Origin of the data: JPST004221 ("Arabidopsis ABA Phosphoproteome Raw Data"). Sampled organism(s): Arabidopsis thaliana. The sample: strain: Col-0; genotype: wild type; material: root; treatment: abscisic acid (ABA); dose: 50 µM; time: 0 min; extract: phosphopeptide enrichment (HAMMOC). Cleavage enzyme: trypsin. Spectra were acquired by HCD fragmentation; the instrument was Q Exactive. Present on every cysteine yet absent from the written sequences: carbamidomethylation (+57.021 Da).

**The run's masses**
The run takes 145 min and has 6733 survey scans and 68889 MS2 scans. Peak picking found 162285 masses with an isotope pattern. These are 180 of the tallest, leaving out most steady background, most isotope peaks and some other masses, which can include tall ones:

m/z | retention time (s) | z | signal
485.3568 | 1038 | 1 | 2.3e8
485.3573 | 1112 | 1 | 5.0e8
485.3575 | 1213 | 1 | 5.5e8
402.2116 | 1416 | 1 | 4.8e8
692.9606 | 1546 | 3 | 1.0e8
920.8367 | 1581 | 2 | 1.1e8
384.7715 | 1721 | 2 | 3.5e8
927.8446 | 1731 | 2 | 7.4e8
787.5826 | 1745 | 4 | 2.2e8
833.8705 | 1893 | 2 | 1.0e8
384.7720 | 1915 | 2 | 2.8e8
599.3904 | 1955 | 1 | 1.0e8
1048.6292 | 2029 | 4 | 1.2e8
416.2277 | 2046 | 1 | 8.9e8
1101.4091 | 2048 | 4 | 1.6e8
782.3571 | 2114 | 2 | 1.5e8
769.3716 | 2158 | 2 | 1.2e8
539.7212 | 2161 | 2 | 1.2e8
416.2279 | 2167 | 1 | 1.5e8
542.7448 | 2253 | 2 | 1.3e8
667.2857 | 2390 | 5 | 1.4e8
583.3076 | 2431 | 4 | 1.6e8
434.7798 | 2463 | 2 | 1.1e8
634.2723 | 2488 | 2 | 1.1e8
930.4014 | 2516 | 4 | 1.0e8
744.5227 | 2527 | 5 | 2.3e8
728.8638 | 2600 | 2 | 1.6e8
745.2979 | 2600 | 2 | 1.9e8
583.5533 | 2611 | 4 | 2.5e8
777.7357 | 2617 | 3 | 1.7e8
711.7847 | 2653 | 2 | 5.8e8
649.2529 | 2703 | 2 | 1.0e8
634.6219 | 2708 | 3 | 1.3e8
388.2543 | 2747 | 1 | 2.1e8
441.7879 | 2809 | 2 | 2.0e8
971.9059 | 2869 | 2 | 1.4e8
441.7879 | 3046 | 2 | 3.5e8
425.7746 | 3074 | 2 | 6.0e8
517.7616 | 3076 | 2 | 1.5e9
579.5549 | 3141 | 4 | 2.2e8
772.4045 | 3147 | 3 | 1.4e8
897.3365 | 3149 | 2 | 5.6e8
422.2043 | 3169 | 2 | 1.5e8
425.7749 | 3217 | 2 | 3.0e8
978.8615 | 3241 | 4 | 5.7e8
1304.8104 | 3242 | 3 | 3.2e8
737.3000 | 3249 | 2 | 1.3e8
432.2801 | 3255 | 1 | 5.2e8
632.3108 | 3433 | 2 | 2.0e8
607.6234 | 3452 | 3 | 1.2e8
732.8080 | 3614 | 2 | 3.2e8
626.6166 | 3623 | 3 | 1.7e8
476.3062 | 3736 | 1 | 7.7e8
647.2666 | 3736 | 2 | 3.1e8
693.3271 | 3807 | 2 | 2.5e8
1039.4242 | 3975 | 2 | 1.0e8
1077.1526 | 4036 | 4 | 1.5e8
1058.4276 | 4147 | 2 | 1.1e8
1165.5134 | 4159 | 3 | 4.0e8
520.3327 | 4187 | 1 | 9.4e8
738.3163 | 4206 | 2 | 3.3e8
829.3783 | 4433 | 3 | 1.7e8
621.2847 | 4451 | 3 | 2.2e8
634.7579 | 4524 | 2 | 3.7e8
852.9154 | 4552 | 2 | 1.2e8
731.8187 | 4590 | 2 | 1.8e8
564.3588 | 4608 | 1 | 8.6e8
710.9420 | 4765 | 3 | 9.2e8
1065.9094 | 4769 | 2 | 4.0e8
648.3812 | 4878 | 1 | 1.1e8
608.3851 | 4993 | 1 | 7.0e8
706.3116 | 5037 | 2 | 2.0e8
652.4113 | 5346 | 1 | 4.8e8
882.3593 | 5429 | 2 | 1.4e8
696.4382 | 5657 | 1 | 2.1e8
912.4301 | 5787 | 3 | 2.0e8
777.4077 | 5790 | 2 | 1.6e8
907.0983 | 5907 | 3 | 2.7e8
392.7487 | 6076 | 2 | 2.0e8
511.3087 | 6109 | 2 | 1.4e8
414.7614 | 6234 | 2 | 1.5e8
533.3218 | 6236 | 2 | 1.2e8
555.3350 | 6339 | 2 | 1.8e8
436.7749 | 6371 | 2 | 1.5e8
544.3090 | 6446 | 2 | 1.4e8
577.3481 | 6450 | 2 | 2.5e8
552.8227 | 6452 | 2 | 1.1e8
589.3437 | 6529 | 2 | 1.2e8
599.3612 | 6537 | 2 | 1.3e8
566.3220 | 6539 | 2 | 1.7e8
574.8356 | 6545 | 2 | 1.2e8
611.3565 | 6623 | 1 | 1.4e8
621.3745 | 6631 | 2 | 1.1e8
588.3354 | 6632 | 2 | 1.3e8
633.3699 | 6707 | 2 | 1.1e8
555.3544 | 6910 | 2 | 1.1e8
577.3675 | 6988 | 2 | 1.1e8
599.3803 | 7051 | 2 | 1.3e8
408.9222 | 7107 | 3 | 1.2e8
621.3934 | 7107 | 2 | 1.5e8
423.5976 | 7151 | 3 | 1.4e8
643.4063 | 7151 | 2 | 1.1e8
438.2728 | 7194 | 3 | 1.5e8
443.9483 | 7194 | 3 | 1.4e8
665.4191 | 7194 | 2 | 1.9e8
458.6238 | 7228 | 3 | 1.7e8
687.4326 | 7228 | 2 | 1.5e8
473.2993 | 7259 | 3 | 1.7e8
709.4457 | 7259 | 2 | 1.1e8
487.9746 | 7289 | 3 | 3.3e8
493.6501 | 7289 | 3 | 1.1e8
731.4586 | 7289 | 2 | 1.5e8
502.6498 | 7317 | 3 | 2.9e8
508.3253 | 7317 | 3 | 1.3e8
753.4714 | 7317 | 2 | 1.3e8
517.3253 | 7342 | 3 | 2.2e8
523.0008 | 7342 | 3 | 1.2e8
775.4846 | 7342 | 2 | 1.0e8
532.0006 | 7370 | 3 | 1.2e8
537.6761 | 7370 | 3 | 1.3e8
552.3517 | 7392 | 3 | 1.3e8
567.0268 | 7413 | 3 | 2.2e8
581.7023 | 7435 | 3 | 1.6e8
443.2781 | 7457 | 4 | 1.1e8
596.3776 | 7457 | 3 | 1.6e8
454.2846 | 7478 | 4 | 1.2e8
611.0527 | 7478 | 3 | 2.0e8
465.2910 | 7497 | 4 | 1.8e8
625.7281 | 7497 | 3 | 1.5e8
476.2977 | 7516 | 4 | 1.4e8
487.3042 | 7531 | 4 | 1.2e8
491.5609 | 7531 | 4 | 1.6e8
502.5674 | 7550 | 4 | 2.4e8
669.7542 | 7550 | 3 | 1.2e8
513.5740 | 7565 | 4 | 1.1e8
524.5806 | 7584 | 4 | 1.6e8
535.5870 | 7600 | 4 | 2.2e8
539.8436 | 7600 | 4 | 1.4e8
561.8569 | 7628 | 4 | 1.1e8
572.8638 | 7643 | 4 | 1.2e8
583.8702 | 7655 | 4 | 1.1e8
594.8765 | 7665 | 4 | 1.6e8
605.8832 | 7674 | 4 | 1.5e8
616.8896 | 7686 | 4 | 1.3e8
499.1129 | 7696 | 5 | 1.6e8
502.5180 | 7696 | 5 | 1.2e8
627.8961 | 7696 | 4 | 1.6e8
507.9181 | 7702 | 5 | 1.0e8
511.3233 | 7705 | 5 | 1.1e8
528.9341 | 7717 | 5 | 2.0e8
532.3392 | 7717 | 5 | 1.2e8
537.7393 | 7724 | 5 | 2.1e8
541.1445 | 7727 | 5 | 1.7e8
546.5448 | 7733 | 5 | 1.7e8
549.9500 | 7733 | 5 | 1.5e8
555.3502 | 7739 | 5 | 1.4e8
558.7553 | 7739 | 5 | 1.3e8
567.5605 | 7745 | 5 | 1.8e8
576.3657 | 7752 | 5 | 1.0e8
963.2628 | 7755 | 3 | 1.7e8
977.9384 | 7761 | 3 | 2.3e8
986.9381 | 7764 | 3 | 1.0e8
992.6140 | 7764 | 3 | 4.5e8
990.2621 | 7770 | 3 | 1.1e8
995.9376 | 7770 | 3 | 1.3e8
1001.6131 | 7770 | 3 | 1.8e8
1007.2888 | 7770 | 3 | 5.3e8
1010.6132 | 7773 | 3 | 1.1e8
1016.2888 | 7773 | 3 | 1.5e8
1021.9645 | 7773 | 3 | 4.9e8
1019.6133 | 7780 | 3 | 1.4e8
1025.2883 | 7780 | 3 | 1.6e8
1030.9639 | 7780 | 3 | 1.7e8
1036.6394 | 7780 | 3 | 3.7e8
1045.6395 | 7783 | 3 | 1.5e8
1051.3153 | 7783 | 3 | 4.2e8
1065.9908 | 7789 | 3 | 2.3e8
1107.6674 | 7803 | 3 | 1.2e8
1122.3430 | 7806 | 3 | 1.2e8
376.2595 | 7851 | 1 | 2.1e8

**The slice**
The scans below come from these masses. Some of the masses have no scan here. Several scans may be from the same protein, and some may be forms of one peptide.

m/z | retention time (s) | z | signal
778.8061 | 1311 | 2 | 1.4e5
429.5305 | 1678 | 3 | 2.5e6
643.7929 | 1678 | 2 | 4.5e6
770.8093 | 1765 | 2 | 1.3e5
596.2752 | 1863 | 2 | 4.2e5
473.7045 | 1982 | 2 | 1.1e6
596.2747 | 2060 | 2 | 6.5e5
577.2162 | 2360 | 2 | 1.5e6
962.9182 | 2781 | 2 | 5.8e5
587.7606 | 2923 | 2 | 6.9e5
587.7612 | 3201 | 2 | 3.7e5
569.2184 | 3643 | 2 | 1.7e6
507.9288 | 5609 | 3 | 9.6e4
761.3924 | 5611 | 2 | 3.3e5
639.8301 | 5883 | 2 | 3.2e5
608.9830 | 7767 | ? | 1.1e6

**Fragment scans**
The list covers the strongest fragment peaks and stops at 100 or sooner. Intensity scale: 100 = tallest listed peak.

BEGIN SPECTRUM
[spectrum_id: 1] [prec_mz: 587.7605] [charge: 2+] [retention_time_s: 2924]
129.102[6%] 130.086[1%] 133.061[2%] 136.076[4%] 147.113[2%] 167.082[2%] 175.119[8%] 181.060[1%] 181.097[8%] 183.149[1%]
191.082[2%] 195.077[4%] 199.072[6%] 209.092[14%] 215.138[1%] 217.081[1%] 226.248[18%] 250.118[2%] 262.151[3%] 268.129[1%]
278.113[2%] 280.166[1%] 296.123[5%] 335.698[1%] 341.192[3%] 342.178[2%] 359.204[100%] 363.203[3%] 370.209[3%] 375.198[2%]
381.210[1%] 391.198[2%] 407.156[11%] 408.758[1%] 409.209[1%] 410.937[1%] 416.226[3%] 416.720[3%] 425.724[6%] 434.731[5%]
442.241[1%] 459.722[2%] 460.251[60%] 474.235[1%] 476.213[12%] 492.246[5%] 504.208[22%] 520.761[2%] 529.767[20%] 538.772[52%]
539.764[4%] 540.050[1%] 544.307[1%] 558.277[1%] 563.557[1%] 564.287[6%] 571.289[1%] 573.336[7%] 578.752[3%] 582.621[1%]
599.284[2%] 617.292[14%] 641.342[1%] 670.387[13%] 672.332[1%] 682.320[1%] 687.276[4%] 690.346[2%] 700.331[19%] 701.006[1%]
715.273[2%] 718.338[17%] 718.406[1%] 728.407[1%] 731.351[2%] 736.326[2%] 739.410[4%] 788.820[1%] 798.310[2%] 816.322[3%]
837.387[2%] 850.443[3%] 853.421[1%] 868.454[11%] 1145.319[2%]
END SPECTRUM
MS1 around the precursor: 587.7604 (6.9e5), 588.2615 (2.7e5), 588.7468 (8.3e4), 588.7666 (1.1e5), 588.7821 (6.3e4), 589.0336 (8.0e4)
Best match: (-17.03)-QPES(+79.97)PLTPSR
Confidence: 0.99
Identified fragments: 175.119 is y1, 262.151 is y2, 359.204 is y3, 460.251 is y4, 573.336 is y5, 670.387 is y6, 335.698 is y6 2+, 837.387 is y7, 209.092 is b2, 715.273 is b6, 816.322 is b7, 341.192 is y3-H2O, 342.178 is y3-NH3, 442.241 is y4-H2O, 739.410 is y7-H3PO4, 370.209 is y7-H3PO4 2+, 868.454 is y8-H3PO4, 434.731 is y8-H3PO4 2+, 191.082 is b2-H2O, 407.156 is b4-H3PO4, 504.208 is b5-H3PO4, 617.292 is b6-H3PO4, 718.338 is b7-H3PO4, 798.310 is b7-H2O, 181.097 is a2, 687.276 is a6, 538.772 is parent-H3PO4 2+, 578.752 is parent-H2O 2+, 215.138 is internal-LT

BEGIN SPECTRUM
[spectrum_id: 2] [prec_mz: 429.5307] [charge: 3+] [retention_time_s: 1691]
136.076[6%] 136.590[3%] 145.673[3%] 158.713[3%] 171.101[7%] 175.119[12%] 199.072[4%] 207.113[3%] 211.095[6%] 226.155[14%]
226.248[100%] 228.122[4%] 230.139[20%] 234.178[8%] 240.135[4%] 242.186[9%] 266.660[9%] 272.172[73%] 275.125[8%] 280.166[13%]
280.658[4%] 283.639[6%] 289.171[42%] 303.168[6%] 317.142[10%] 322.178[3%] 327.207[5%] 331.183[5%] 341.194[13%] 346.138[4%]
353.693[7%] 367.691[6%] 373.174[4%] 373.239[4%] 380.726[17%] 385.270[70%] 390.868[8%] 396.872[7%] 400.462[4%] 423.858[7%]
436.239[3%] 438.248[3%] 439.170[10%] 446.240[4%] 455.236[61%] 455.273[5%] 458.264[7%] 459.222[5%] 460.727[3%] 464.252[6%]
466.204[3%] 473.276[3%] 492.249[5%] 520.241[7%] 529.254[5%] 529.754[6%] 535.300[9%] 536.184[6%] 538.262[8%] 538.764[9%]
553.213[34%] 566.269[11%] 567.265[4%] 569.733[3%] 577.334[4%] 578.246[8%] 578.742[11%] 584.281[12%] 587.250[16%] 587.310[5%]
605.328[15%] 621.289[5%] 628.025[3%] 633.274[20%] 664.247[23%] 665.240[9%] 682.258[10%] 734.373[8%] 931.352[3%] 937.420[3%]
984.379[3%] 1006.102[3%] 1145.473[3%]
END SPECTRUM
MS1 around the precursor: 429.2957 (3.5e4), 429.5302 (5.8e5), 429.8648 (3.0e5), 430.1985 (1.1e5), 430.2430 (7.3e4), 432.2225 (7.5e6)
Best match: LKESFENS(+79.97)PR
Confidence: 0.99
Identified fragments: 175.119 is y1, 272.172 is y2, 136.590 is y2 2+, 439.170 is y3, 553.213 is y4, 682.258 is y5, 587.250 is y9 2+, 242.186 is b2, 458.264 is b4, 605.328 is b5, 303.168 is b5 2+, 734.373 is b6, 367.691 is b6 2+, 341.194 is y3-H3PO4, 171.101 is y3-H3PO4 2+, 455.236 is y4-H3PO4, 536.184 is y4-NH3, 228.122 is y4-H3PO4 2+, 584.281 is y5-H3PO4, 664.247 is y5-H2O, 538.262 is y9-H3PO4 2+, 578.246 is y9-H2O 2+, 578.742 is y9-NH3 2+, 459.222 is b8-H3PO4 2+, 577.334 is a5, 396.872 is parent-H3PO4 3+, 423.858 is parent-NH3 3+, 492.249 is internal-KESF, 538.764 is y9-H3PO4 2+ iso1

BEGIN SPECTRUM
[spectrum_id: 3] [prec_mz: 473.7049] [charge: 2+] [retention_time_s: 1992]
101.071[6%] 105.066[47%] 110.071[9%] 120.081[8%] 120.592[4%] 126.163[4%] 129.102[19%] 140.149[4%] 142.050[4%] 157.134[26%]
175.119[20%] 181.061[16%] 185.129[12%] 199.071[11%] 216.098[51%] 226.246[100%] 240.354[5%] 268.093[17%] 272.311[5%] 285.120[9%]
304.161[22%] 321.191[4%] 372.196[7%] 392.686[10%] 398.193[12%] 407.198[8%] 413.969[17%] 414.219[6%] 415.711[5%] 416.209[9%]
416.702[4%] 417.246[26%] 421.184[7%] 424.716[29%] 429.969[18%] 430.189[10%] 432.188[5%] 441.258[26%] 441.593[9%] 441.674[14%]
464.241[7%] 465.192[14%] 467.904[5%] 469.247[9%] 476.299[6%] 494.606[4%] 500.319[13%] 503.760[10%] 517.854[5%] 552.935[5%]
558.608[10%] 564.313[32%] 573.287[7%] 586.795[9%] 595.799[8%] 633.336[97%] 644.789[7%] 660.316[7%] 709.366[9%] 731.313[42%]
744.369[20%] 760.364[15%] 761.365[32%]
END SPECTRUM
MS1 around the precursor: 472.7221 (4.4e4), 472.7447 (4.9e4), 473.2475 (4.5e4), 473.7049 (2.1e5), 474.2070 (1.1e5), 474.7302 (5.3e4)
Best match: SQS(+79.97)FIER
Confidence: 0.98
Identified fragments: 175.119 is y1, 304.161 is y2, 417.246 is y3, 564.313 is y4, 731.313 is y5, 430.189 is y6 2+, 216.098 is b2, 633.336 is y5-H3PO4, 421.184 is y6-H2O 2+, 199.071 is b2-NH3, 285.120 is b3-H3PO4, 432.188 is b4-H3PO4, 424.716 is parent-H3PO4 2+, 465.192 is parent-NH3 2+, 101.071 is imm. Q, 120.081 is imm. F

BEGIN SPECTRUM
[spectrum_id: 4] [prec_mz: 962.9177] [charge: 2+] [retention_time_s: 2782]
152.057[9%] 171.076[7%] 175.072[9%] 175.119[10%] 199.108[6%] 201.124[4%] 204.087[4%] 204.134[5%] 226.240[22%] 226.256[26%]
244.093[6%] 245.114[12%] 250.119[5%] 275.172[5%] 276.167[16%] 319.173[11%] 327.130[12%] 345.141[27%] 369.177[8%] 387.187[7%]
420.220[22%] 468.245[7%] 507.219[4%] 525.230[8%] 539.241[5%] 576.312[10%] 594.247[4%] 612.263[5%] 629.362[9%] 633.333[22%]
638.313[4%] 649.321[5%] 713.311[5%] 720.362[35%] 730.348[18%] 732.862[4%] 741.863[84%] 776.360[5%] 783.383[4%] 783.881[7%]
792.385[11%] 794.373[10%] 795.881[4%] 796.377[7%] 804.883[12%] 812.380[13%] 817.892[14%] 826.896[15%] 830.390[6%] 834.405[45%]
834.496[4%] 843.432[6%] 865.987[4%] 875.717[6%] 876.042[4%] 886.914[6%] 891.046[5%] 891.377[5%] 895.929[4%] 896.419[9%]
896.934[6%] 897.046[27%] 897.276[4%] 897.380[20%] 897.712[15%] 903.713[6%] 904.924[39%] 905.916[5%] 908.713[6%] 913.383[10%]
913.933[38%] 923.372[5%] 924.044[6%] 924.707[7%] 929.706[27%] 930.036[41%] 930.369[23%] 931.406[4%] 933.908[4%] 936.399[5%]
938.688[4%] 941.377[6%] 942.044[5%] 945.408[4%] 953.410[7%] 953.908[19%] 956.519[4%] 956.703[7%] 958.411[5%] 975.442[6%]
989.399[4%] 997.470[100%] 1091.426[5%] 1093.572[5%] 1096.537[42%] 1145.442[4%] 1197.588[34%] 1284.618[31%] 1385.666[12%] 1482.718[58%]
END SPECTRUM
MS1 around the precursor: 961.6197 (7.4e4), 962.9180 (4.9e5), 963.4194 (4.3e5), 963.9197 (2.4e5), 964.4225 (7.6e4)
Best match: SSST(+79.97)PTSTVYNSGGVTGSR
Confidence: 0.70
Other possibilities: SSS(+79.97)TPTSTVYNSGGVTGSR (0.25)
These differ only in where the modification sits.
Identified fragments for the first candidate: 175.119 is y1, 319.173 is y3, 420.220 is y4, 576.312 is y6, 633.333 is y7, 720.362 is y8, 834.405 is y9, 997.470 is y10, 1096.537 is y11, 1197.588 is y12, 1284.618 is y13, 1385.666 is y14, 1482.718 is y15, 741.863 is y15 2+, 175.072 is b2, 1091.426 is b10, 732.862 is y15-H2O 2+, 783.383 is y16-H3PO4 2+, 826.896 is y17-H3PO4 2+, 244.093 is b3-H2O, 345.141 is b4-H3PO4, 830.390 is b9-H3PO4, 913.933 is parent-H3PO4 2+, 953.908 is parent-H2O 2+, 199.108 is internal-PT, 201.124 is internal-TV, 387.187 is internal-PTST, 649.321 is internal-PTSTVY, 783.881 is y16-H3PO4 2+ iso1

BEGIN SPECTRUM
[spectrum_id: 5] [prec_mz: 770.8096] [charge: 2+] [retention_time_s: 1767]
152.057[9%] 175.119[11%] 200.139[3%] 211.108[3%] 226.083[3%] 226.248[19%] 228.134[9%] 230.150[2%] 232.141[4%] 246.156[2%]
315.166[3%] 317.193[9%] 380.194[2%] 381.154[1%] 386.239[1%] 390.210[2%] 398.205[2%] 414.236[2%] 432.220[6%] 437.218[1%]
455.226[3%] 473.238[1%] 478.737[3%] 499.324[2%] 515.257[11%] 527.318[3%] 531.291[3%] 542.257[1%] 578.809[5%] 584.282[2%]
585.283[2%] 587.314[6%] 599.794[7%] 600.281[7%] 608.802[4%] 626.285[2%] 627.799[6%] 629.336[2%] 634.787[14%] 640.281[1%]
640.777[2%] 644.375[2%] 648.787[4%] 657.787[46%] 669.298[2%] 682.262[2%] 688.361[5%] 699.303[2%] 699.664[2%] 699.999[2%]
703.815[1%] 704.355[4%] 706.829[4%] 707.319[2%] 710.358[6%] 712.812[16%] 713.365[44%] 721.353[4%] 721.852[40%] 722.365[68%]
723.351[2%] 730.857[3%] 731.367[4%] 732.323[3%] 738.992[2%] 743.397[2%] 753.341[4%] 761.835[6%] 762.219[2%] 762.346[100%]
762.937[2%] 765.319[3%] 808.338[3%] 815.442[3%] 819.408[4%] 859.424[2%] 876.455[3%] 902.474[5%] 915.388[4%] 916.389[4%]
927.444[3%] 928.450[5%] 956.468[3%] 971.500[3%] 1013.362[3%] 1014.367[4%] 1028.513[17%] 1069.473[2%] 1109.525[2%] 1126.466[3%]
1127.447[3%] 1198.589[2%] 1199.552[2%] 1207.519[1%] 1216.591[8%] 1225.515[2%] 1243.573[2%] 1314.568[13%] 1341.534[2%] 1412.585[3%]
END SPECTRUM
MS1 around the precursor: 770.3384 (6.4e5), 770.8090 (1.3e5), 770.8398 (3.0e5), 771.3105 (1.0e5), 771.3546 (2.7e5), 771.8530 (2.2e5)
Best match: S(+79.97)SSNEHMTPISDR
Confidence: 0.75
Other possibilities: SSS(+79.97)NEHMTPISDR (0.15)
These differ only in where the modification sits.
Identified fragments for the first candidate: 175.119 is y1, 587.314 is y5, 688.361 is y6, 819.408 is y7, 956.468 is y8, 478.737 is y8 2+, 1199.552 is y10, 600.281 is y10 2+, 473.238 is y4-NH3, 634.787 is y11-H2O 2+

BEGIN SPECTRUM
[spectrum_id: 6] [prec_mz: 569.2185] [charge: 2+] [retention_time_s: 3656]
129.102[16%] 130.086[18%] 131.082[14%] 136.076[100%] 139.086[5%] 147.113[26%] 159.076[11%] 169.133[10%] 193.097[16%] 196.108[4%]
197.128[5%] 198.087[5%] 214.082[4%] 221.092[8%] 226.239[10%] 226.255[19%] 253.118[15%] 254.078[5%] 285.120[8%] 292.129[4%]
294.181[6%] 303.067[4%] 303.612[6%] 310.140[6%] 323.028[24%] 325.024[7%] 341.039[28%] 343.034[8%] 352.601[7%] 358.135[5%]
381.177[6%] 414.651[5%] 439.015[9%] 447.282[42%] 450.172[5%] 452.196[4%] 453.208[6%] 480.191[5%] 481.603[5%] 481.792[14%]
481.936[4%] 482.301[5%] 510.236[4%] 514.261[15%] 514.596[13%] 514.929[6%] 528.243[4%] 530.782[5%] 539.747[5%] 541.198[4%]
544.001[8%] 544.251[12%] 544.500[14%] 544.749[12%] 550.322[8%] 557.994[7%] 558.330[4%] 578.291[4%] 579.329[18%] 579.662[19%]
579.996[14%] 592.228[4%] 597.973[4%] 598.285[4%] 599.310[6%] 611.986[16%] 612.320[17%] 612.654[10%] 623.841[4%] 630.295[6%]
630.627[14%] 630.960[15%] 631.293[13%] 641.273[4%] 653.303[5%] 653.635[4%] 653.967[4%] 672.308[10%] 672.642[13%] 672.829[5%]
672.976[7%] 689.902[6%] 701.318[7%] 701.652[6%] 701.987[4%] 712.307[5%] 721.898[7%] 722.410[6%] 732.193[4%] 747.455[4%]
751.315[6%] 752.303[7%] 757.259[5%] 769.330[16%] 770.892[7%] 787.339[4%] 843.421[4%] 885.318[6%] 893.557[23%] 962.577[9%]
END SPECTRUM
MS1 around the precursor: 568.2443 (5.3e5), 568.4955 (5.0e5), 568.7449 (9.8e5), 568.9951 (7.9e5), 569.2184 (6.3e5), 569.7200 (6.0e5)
Best match: SSS(+79.97)NIGMAGYA
Confidence: 0.35
Other possibilities: S(+79.97)SSNIGMAGYA (0.30); SS(+79.97)SNIGMAGYA (0.30)
These differ only in where the modification sits.
Identified fragments for the first candidate: 253.118 is y2, 310.140 is y3, 381.177 is y4, 757.259 is b7, 885.318 is b9, 292.129 is y3-H2O, 358.135 is b4-H3PO4, 528.243 is b6-H3PO4, 787.339 is b9-H3PO4, 136.076 is imm. Y

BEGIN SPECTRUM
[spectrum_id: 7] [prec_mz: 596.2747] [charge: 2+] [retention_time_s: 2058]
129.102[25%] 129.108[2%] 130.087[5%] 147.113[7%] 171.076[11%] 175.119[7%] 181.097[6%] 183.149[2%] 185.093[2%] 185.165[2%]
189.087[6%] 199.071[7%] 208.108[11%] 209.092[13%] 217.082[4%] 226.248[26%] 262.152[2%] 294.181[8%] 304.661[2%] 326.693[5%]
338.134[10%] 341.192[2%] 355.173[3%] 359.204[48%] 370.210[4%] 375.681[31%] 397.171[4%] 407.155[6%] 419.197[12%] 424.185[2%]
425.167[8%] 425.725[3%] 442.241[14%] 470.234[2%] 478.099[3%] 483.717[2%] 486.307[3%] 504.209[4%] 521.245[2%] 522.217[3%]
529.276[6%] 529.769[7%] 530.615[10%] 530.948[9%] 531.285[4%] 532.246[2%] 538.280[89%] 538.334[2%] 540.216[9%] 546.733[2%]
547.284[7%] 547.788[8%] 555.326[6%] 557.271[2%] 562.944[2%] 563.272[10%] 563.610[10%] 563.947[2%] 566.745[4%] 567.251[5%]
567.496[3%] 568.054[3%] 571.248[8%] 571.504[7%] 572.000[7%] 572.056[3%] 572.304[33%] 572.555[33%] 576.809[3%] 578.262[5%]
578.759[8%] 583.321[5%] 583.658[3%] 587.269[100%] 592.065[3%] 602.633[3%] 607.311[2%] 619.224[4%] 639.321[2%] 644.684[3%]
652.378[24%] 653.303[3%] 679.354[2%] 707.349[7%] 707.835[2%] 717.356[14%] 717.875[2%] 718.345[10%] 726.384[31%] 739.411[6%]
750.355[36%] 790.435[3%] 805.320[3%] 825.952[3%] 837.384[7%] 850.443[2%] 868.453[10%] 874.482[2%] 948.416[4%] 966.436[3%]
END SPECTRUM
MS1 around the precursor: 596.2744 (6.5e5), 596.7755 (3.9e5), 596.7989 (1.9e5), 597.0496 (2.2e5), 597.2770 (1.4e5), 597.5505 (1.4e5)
Relative to scan 1, this peptide measures about 17.03 Da heavier. Shared peaks include that scan's y1, y2, y3 and y7.
Best match: QPESPLT(+79.97)PSR
Confidence: 0.99
Identified fragments: 175.119 is y1, 262.152 is y2, 359.204 is y3, 540.216 is y4, 653.303 is y5, 750.355 is y6, 375.681 is y6 2+, 837.384 is y7, 419.197 is y7 2+, 966.436 is y8, 483.717 is y8 2+, 532.246 is y9 2+, 341.192 is y3-H2O, 442.241 is y4-H3PO4, 555.326 is y5-H3PO4, 652.378 is y6-H3PO4, 326.693 is y6-H3PO4 2+, 739.411 is y7-H3PO4, 370.210 is y7-H3PO4 2+, 868.453 is y8-H3PO4, 948.416 is y8-H2O, 208.108 is b2-H2O, 209.092 is b2-NH3, 338.134 is b3-NH3, 424.185 is b4-H2O, 425.167 is b4-NH3, 522.217 is b5-NH3, 547.284 is parent-H3PO4 2+, 587.269 is parent-H2O 2+, 185.093 is internal-SP, 189.087 is internal-ES-CO, 199.071 is internal-ES-H2O, 217.082 is internal-ES, 547.788 is parent-H3PO4 2+ iso1

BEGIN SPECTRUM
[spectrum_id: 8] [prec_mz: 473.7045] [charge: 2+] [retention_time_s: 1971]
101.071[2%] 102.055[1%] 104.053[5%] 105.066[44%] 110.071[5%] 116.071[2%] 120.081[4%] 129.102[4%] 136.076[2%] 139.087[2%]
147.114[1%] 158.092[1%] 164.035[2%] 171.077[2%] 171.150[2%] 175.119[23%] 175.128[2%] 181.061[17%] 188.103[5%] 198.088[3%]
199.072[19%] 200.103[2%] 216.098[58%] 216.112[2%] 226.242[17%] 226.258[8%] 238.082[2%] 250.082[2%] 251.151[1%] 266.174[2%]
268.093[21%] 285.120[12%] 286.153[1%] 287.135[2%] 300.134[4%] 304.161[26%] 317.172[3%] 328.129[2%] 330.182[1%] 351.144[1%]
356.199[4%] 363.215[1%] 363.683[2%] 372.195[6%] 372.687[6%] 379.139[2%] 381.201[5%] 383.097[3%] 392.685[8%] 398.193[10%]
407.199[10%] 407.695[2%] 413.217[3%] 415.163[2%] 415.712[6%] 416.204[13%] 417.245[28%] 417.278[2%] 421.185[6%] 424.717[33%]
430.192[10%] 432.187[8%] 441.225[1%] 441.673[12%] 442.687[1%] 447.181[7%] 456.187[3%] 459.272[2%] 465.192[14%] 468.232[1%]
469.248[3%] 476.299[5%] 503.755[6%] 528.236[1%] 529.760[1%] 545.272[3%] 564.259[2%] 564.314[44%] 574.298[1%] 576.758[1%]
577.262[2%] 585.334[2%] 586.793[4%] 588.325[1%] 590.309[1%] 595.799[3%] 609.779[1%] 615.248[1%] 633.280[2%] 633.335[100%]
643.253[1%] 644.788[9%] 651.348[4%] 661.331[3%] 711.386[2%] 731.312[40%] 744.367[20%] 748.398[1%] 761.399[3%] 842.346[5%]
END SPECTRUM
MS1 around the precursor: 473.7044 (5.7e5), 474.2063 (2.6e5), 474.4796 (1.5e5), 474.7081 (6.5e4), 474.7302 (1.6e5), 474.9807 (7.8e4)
Same precursor as scan 3 and at about the same time. Recurring here: scan 3's b2, y1, y2, y3, y4, y5 and y6 2+.
Best match: SQS(+79.97)FIER
Confidence: 0.98
Identified fragments: 175.119 is y1, 304.161 is y2, 417.245 is y3, 564.314 is y4, 731.312 is y5, 430.192 is y6 2+, 216.098 is b2, 383.097 is b3, 643.253 is b5, 158.092 is y1-NH3, 286.153 is y2-H2O, 287.135 is y2-NH3, 633.335 is y5-H3PO4, 317.172 is y5-H3PO4 2+, 761.399 is y6-H3PO4, 842.346 is y6-NH3, 381.201 is y6-H3PO4 2+, 421.185 is y6-H2O 2+, 198.088 is b2-H2O, 199.072 is b2-NH3, 285.120 is b3-H3PO4, 432.187 is b4-H3PO4, 545.272 is b5-H3PO4, 188.103 is a2, 424.717 is parent-H3PO4 2+, 465.192 is parent-NH3 2+, 101.071 is imm. Q, 102.055 is imm. E, 120.081 is imm. F

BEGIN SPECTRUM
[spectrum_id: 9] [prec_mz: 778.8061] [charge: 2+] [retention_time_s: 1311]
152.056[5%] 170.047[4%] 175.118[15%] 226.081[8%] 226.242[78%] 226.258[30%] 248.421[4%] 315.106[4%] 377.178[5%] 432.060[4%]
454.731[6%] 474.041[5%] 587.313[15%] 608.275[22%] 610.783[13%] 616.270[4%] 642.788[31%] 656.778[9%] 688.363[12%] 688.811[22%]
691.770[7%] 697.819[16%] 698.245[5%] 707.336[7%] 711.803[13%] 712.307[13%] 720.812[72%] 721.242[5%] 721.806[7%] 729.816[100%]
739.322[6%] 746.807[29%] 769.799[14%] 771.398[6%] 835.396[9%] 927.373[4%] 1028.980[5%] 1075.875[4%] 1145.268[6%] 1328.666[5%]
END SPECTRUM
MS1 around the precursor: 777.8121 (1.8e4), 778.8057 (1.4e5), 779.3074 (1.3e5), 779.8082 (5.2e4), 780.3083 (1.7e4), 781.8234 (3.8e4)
Best match: SSS(+79.97)NEHM(+15.99)TPISDR
Confidence: 0.95
Identified fragments: 175.118 is y1, 377.178 is y3, 587.313 is y5, 688.363 is y6, 835.396 is y7, 608.275 is y10 2+, 691.770 is y11 2+, 771.398 is y7-CH4SO, 642.788 is y11-H3PO4 2+, 729.816 is parent-H3PO4 2+, 746.807 is parent-CH4SO 2+, 769.799 is parent-H2O 2+

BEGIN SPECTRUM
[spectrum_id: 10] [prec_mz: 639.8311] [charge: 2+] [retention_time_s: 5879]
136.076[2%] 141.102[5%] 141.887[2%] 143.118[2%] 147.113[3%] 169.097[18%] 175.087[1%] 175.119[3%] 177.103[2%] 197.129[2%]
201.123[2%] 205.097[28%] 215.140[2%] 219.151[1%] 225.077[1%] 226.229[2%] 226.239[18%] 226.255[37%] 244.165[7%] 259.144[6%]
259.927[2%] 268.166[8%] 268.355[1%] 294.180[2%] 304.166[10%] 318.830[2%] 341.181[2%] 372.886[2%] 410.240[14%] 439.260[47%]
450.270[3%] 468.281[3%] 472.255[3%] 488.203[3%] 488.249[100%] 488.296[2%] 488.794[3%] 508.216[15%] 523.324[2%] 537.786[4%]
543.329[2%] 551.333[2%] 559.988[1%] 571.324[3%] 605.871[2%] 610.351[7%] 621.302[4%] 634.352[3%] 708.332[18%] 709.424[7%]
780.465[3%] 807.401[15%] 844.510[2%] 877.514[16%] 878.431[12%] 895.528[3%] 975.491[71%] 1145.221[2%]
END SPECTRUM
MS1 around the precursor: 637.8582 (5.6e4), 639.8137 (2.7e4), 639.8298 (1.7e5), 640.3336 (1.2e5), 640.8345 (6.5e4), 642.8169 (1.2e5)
Best match: FGVPAVSLPS(+79.97)PK
Confidence: 0.99
Identified fragments: 147.113 is y1, 244.165 is y2, 508.216 is y4, 621.302 is y5, 708.332 is y6, 807.401 is y7, 878.431 is y8, 975.491 is y9, 488.249 is y9 2+, 537.786 is y10 2+, 205.097 is b2, 304.166 is b3, 472.255 is b5, 571.324 is b6, 410.240 is y4-H3PO4, 523.324 is y5-H3PO4, 610.351 is y6-H3PO4, 709.424 is y7-H3PO4, 780.465 is y8-H3PO4, 877.514 is y9-H3PO4, 439.260 is y9-H3PO4 2+, 488.794 is y10-H3PO4 2+, 177.103 is a2, 543.329 is a6, 141.102 is internal-PA-CO, 169.097 is internal-PA, 197.129 is internal-VP, 201.123 is internal-SL, 268.166 is internal-VPA, 468.281 is internal-PAVSL

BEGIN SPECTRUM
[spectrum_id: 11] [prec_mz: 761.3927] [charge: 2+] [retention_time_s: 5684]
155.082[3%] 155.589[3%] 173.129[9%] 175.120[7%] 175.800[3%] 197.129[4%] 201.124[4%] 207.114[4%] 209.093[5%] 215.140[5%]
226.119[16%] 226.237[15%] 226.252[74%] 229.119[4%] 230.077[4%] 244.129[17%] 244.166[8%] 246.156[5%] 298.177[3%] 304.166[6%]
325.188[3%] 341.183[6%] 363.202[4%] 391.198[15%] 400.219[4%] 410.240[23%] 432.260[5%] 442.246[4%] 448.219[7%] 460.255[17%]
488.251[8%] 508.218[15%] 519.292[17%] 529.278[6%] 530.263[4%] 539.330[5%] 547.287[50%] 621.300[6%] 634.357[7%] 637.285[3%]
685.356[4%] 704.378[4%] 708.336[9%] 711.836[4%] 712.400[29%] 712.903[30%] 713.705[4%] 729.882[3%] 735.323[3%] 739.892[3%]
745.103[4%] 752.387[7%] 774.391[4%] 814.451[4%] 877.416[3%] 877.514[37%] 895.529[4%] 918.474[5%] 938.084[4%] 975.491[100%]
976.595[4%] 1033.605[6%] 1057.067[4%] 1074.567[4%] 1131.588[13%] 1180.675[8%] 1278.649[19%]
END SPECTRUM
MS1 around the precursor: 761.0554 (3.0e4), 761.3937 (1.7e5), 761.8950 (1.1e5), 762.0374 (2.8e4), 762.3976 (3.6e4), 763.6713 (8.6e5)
Relative to scan 10, the neutral mass is about 243.12 Da heavier. The peaks in common include scan 10's y2, y4, y5, y6, y9 and y9 2+. Moved by the same mass: that scan's b2 to 448.219 (b4 here), b3 to 547.287 (b5 here), b6 to 814.451 (b8 here).
Best match: DKFGVPAVSLPS(+79.97)PK
Confidence: 0.99
Identified fragments: 244.166 is y2, 508.218 is y4, 621.300 is y5, 708.336 is y6, 975.491 is y9, 488.251 is y9 2+, 1074.567 is y10, 1131.588 is y11, 1278.649 is y12, 244.129 is b2, 391.198 is b3, 448.219 is b4, 547.287 is b5, 814.451 is b8, 410.240 is y4-H3PO4, 877.514 is y9-H3PO4, 976.595 is y10-H3PO4, 1033.605 is y11-H3PO4, 1180.675 is y12-H3PO4, 226.119 is b2-H2O, 529.278 is b5-H2O, 530.263 is b5-NH3, 363.202 is a3, 519.292 is a5, 712.400 is parent-H3PO4 2+, 752.387 is parent-H2O 2+, 173.129 is internal-SL-CO, 197.129 is internal-VP, 201.124 is internal-SL, 298.177 is internal-SLP, 304.166 is internal-FGV, 325.188 is internal-GVPA, 432.260 is internal-KFGV, 712.903 is parent-H3PO4 2+ iso1

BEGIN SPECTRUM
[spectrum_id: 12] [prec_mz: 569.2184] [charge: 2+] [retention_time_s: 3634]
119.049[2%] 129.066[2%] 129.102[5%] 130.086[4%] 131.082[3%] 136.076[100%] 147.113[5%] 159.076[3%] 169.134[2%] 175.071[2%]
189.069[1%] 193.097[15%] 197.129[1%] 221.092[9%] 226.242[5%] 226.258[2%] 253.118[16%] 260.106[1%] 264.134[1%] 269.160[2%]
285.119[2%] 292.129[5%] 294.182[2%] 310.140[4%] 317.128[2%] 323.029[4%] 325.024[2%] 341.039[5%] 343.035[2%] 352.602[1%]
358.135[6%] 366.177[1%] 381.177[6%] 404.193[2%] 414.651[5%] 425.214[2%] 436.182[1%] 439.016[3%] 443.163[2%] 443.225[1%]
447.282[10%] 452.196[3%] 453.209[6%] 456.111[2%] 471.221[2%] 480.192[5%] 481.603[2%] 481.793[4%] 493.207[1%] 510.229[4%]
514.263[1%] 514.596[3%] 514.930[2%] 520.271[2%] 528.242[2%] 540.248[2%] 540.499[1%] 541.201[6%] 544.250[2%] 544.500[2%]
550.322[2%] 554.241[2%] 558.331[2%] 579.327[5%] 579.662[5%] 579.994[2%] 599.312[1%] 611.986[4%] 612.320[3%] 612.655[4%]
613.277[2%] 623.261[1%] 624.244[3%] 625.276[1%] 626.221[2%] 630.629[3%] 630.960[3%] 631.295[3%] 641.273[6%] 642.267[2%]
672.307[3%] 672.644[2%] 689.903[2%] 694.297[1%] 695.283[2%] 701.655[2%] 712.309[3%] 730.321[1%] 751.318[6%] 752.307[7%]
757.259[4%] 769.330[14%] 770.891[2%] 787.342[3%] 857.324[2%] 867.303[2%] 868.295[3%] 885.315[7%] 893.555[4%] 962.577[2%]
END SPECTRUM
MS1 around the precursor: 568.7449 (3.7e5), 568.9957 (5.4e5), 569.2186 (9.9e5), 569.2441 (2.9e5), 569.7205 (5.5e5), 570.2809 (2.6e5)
Best match: SSS(+79.97)NIGMAGYA
Confidence: 0.75
Other possibilities: S(+79.97)SSNIGMAGYA (0.15); SS(+79.97)SNIGMAGYA (0.10)
These differ only in where the modification sits.
Identified fragments for the first candidate: 253.118 is y2, 310.140 is y3, 381.177 is y4, 175.071 is b2, 456.111 is b4, 626.221 is b6, 757.259 is b7, 885.315 is b9, 292.129 is y3-H2O, 358.135 is b4-H3PO4, 471.221 is b5-H3PO4, 528.242 is b6-H3PO4, 730.321 is b8-H3PO4, 787.342 is b9-H3PO4, 867.303 is b9-H2O, 868.295 is b9-NH3, 857.324 is a9, 260.106 is internal-GMA, 317.128 is internal-GMAG, 136.076 is imm. Y

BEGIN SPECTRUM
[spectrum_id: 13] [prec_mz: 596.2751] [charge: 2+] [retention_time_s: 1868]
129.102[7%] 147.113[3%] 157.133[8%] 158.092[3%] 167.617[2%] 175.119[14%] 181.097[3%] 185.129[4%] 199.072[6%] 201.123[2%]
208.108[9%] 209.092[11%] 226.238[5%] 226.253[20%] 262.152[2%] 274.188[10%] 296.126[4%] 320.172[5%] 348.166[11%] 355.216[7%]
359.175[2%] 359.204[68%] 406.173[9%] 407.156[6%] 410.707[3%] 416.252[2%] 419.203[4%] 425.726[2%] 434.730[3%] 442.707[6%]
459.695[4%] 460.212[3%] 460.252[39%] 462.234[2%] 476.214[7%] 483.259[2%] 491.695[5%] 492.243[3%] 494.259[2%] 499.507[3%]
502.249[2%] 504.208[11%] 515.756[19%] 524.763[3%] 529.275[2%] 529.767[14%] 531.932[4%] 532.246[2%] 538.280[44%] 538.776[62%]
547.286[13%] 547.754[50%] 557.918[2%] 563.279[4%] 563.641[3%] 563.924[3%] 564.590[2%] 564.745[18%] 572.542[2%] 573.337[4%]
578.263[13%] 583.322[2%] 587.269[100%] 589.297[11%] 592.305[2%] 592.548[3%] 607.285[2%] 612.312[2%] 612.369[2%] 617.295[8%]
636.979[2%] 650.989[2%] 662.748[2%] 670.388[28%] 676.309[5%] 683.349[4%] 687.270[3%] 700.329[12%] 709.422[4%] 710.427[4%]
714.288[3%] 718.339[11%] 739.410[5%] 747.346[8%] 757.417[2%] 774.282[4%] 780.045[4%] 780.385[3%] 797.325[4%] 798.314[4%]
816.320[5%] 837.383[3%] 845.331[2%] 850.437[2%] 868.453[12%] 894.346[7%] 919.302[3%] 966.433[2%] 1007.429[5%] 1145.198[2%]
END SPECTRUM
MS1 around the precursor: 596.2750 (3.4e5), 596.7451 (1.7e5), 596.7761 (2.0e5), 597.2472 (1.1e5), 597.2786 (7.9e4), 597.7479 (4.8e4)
Same precursor as scan 7, but 3 min earlier. A modification may sit on another residue here, which would move the fragments between the two sites. Shared peaks include that scan's y1, y2, y3, y7, y7 2+, y8 and y9 2+.
Best match: QPES(+79.97)PLTPSR
Confidence: 0.99
Identified fragments: 175.119 is y1, 262.152 is y2, 359.204 is y3, 460.252 is y4, 573.337 is y5, 670.388 is y6, 837.383 is y7, 419.203 is y7 2+, 966.433 is y8, 532.246 is y9 2+, 158.092 is y1-NH3, 739.410 is y7-H3PO4, 868.453 is y8-H3PO4, 434.730 is y8-H3PO4 2+, 483.259 is y9-H3PO4 2+, 208.108 is b2-H2O, 209.092 is b2-NH3, 714.288 is b6-H2O, 816.320 is b7-NH3, 547.286 is parent-H3PO4 2+, 587.269 is parent-H2O 2+

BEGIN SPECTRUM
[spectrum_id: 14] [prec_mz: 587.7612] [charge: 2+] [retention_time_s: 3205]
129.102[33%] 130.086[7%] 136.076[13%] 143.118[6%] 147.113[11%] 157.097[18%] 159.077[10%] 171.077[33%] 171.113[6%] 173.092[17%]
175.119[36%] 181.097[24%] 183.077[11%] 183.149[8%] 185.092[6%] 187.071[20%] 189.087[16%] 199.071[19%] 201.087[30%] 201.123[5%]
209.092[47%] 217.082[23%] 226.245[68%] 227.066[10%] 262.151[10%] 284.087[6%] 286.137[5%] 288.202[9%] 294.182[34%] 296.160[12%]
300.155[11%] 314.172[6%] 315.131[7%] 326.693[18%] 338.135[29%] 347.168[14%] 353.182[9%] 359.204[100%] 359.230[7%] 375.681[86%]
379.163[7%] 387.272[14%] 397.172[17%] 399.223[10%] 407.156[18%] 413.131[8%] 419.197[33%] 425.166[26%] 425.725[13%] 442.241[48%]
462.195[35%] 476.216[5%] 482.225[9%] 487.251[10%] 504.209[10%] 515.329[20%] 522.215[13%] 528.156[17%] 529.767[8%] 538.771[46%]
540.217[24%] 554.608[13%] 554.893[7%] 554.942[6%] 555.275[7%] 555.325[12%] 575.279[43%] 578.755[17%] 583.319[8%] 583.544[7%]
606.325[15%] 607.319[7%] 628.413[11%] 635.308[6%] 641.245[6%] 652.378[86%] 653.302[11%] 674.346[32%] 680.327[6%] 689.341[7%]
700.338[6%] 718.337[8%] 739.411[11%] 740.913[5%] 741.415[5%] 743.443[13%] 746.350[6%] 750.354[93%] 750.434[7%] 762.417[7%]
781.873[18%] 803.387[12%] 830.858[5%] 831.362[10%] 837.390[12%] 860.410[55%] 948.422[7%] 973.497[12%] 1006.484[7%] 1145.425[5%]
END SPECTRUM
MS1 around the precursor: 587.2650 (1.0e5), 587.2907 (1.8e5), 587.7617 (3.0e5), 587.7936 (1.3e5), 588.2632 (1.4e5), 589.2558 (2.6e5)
The same precursor as scan 1, but 5 min later. A modification may sit on another residue here, which would move the fragments between the two sites. Shared peaks include that scan's b2, y1, y2, y3 and y7.
Best match: (-17.03)-QPESPLT(+79.97)PSR
Confidence: 0.99
Identified fragments: 175.119 is y1, 262.151 is y2, 359.204 is y3, 540.217 is y4, 653.302 is y5, 750.354 is y6, 375.681 is y6 2+, 837.390 is y7, 419.197 is y7 2+, 209.092 is b2, 338.135 is b3, 425.166 is b4, 522.215 is b5, 635.308 is b6, 442.241 is y4-H3PO4, 555.325 is y5-H3PO4, 652.378 is y6-H3PO4, 326.693 is y6-H3PO4 2+, 739.411 is y7-H3PO4, 948.422 is y8-H2O, 407.156 is b4-H2O, 504.209 is b5-H2O, 718.337 is b7-H3PO4, 181.097 is a2, 397.172 is a4, 538.771 is parent-H3PO4 2+, 578.755 is parent-H2O 2+, 157.097 is internal-SP-CO, 185.092 is internal-SP, 189.087 is internal-ES-CO, 199.071 is internal-ES-H2O, 217.082 is internal-ES

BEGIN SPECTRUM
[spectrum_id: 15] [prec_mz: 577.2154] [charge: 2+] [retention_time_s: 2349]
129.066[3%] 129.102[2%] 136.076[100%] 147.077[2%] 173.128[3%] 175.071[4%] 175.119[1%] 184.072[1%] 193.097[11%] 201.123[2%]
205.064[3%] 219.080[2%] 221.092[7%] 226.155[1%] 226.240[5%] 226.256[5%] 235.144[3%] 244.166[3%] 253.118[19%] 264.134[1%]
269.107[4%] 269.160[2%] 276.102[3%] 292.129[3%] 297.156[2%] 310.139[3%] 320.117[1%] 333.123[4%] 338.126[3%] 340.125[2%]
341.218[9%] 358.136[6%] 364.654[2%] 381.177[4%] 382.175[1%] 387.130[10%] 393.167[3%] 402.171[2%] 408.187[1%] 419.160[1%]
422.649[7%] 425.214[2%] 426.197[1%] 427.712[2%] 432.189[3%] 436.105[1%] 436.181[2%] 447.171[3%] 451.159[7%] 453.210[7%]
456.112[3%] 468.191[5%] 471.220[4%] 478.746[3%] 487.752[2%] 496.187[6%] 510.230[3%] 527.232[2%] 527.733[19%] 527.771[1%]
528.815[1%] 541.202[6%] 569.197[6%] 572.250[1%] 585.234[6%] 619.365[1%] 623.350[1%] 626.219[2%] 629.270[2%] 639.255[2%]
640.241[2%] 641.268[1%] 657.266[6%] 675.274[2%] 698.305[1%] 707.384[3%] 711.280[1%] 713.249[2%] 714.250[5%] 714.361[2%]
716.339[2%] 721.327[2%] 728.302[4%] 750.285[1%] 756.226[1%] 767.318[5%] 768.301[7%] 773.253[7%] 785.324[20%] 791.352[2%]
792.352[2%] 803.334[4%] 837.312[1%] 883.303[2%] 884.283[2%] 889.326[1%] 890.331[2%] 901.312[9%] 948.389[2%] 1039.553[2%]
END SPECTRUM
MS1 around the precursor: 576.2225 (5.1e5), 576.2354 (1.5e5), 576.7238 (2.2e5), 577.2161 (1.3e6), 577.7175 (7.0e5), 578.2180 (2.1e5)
Best match: SSS(+79.97)NIGM(+15.99)AGYA
Confidence: 0.75
Other possibilities: S(+79.97)SSNIGM(+15.99)AGYA (0.15); SS(+79.97)SNIGM(+15.99)AGYA (0.05)
These differ only in where the modification sits.
Identified fragments for the first candidate: 253.118 is y2, 310.139 is y3, 381.177 is y4, 585.234 is y6, 175.071 is b2, 456.112 is b4, 569.197 is b5, 626.219 is b6, 773.253 is b7, 901.312 is b9, 292.129 is y3-H2O, 358.136 is b4-H3PO4, 471.220 is b5-H3PO4, 675.274 is b7-H3PO4, 756.226 is b7-NH3, 803.334 is b9-H3PO4, 837.312 is b9-CH4SO, 883.303 is b9-H2O, 884.283 is b9-NH3, 147.077 is a2, 541.202 is a5, 129.066 is internal-AG, 193.097 is internal-GY-CO, 205.064 is internal-GM(+15.99), 219.080 is internal-M(+15.99)A, 221.092 is internal-GY, 276.102 is internal-GM(+15.99)A, 333.123 is internal-GM(+15.99)AG, 432.189 is internal-NIGM(+15.99), 136.076 is imm. Y

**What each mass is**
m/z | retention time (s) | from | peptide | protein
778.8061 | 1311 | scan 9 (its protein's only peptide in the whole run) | SSS(+79.97)NEHM(+15.99)TPISDR | CFL1 (rests on one peptide)
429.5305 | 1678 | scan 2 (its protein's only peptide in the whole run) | LKESFENS(+79.97)PR | LUC7RL (rests on one peptide)
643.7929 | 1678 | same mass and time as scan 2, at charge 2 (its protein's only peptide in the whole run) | LKESFENS(+79.97)PR | LUC7RL (rests on one peptide)
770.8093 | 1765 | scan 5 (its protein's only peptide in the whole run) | S(+79.97)SSNEHMTPISDR (site uncertain) | CFL1 (rests on one peptide)
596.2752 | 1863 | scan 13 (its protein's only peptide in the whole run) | QPES(+79.97)PLTPSR | S-adenosyl-L-methionine-dependent methyltransferases superfamily protein (A0A178W2B1) (rests on one peptide)
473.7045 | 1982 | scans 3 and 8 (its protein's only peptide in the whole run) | SQS(+79.97)FIER | At5g58620 (rests on one peptide)
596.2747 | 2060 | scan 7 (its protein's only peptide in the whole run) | QPESPLT(+79.97)PSR | S-adenosyl-L-methionine-dependent methyltransferases superfamily protein (A0A178W2B1) (rests on one peptide)
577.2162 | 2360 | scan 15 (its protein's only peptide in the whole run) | SSS(+79.97)NIGM(+15.99)AGYA (site uncertain) | Uncharacterized protein (A0A178WKX4) (rests on one peptide)
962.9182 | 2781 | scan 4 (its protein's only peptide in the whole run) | SSST(+79.97)PTSTVYNSGGVTGSR (site uncertain) | KIN7M (rests on one peptide)
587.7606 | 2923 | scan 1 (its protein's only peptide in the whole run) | (-17.03)-QPES(+79.97)PLTPSR | S-adenosyl-L-methionine-dependent methyltransferases superfamily protein (A0A178W2B1) (rests on one peptide)
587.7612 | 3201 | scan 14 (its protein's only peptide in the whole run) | (-17.03)-QPESPLT(+79.97)PSR | S-adenosyl-L-methionine-dependent methyltransferases superfamily protein (A0A178W2B1) (rests on one peptide)
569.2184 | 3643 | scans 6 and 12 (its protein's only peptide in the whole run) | SSS(+79.97)NIGMAGYA (site uncertain) | Uncharacterized protein (A0A178WKX4) (rests on one peptide)
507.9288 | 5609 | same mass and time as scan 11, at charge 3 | DKFGVPAVSLPS(+79.97)PK | RNA-binding protein-like (Q9FJK5)
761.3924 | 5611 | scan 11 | DKFGVPAVSLPS(+79.97)PK | RNA-binding protein-like (Q9FJK5)
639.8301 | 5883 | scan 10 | FGVPAVSLPS(+79.97)PK | RNA-binding protein-like (Q9FJK5)
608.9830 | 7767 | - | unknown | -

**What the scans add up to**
- Scans 10 and 11: 2 peptides of RNA-binding protein-like (Q9FJK5). These scans cover residues 249-262 of its 461 residues.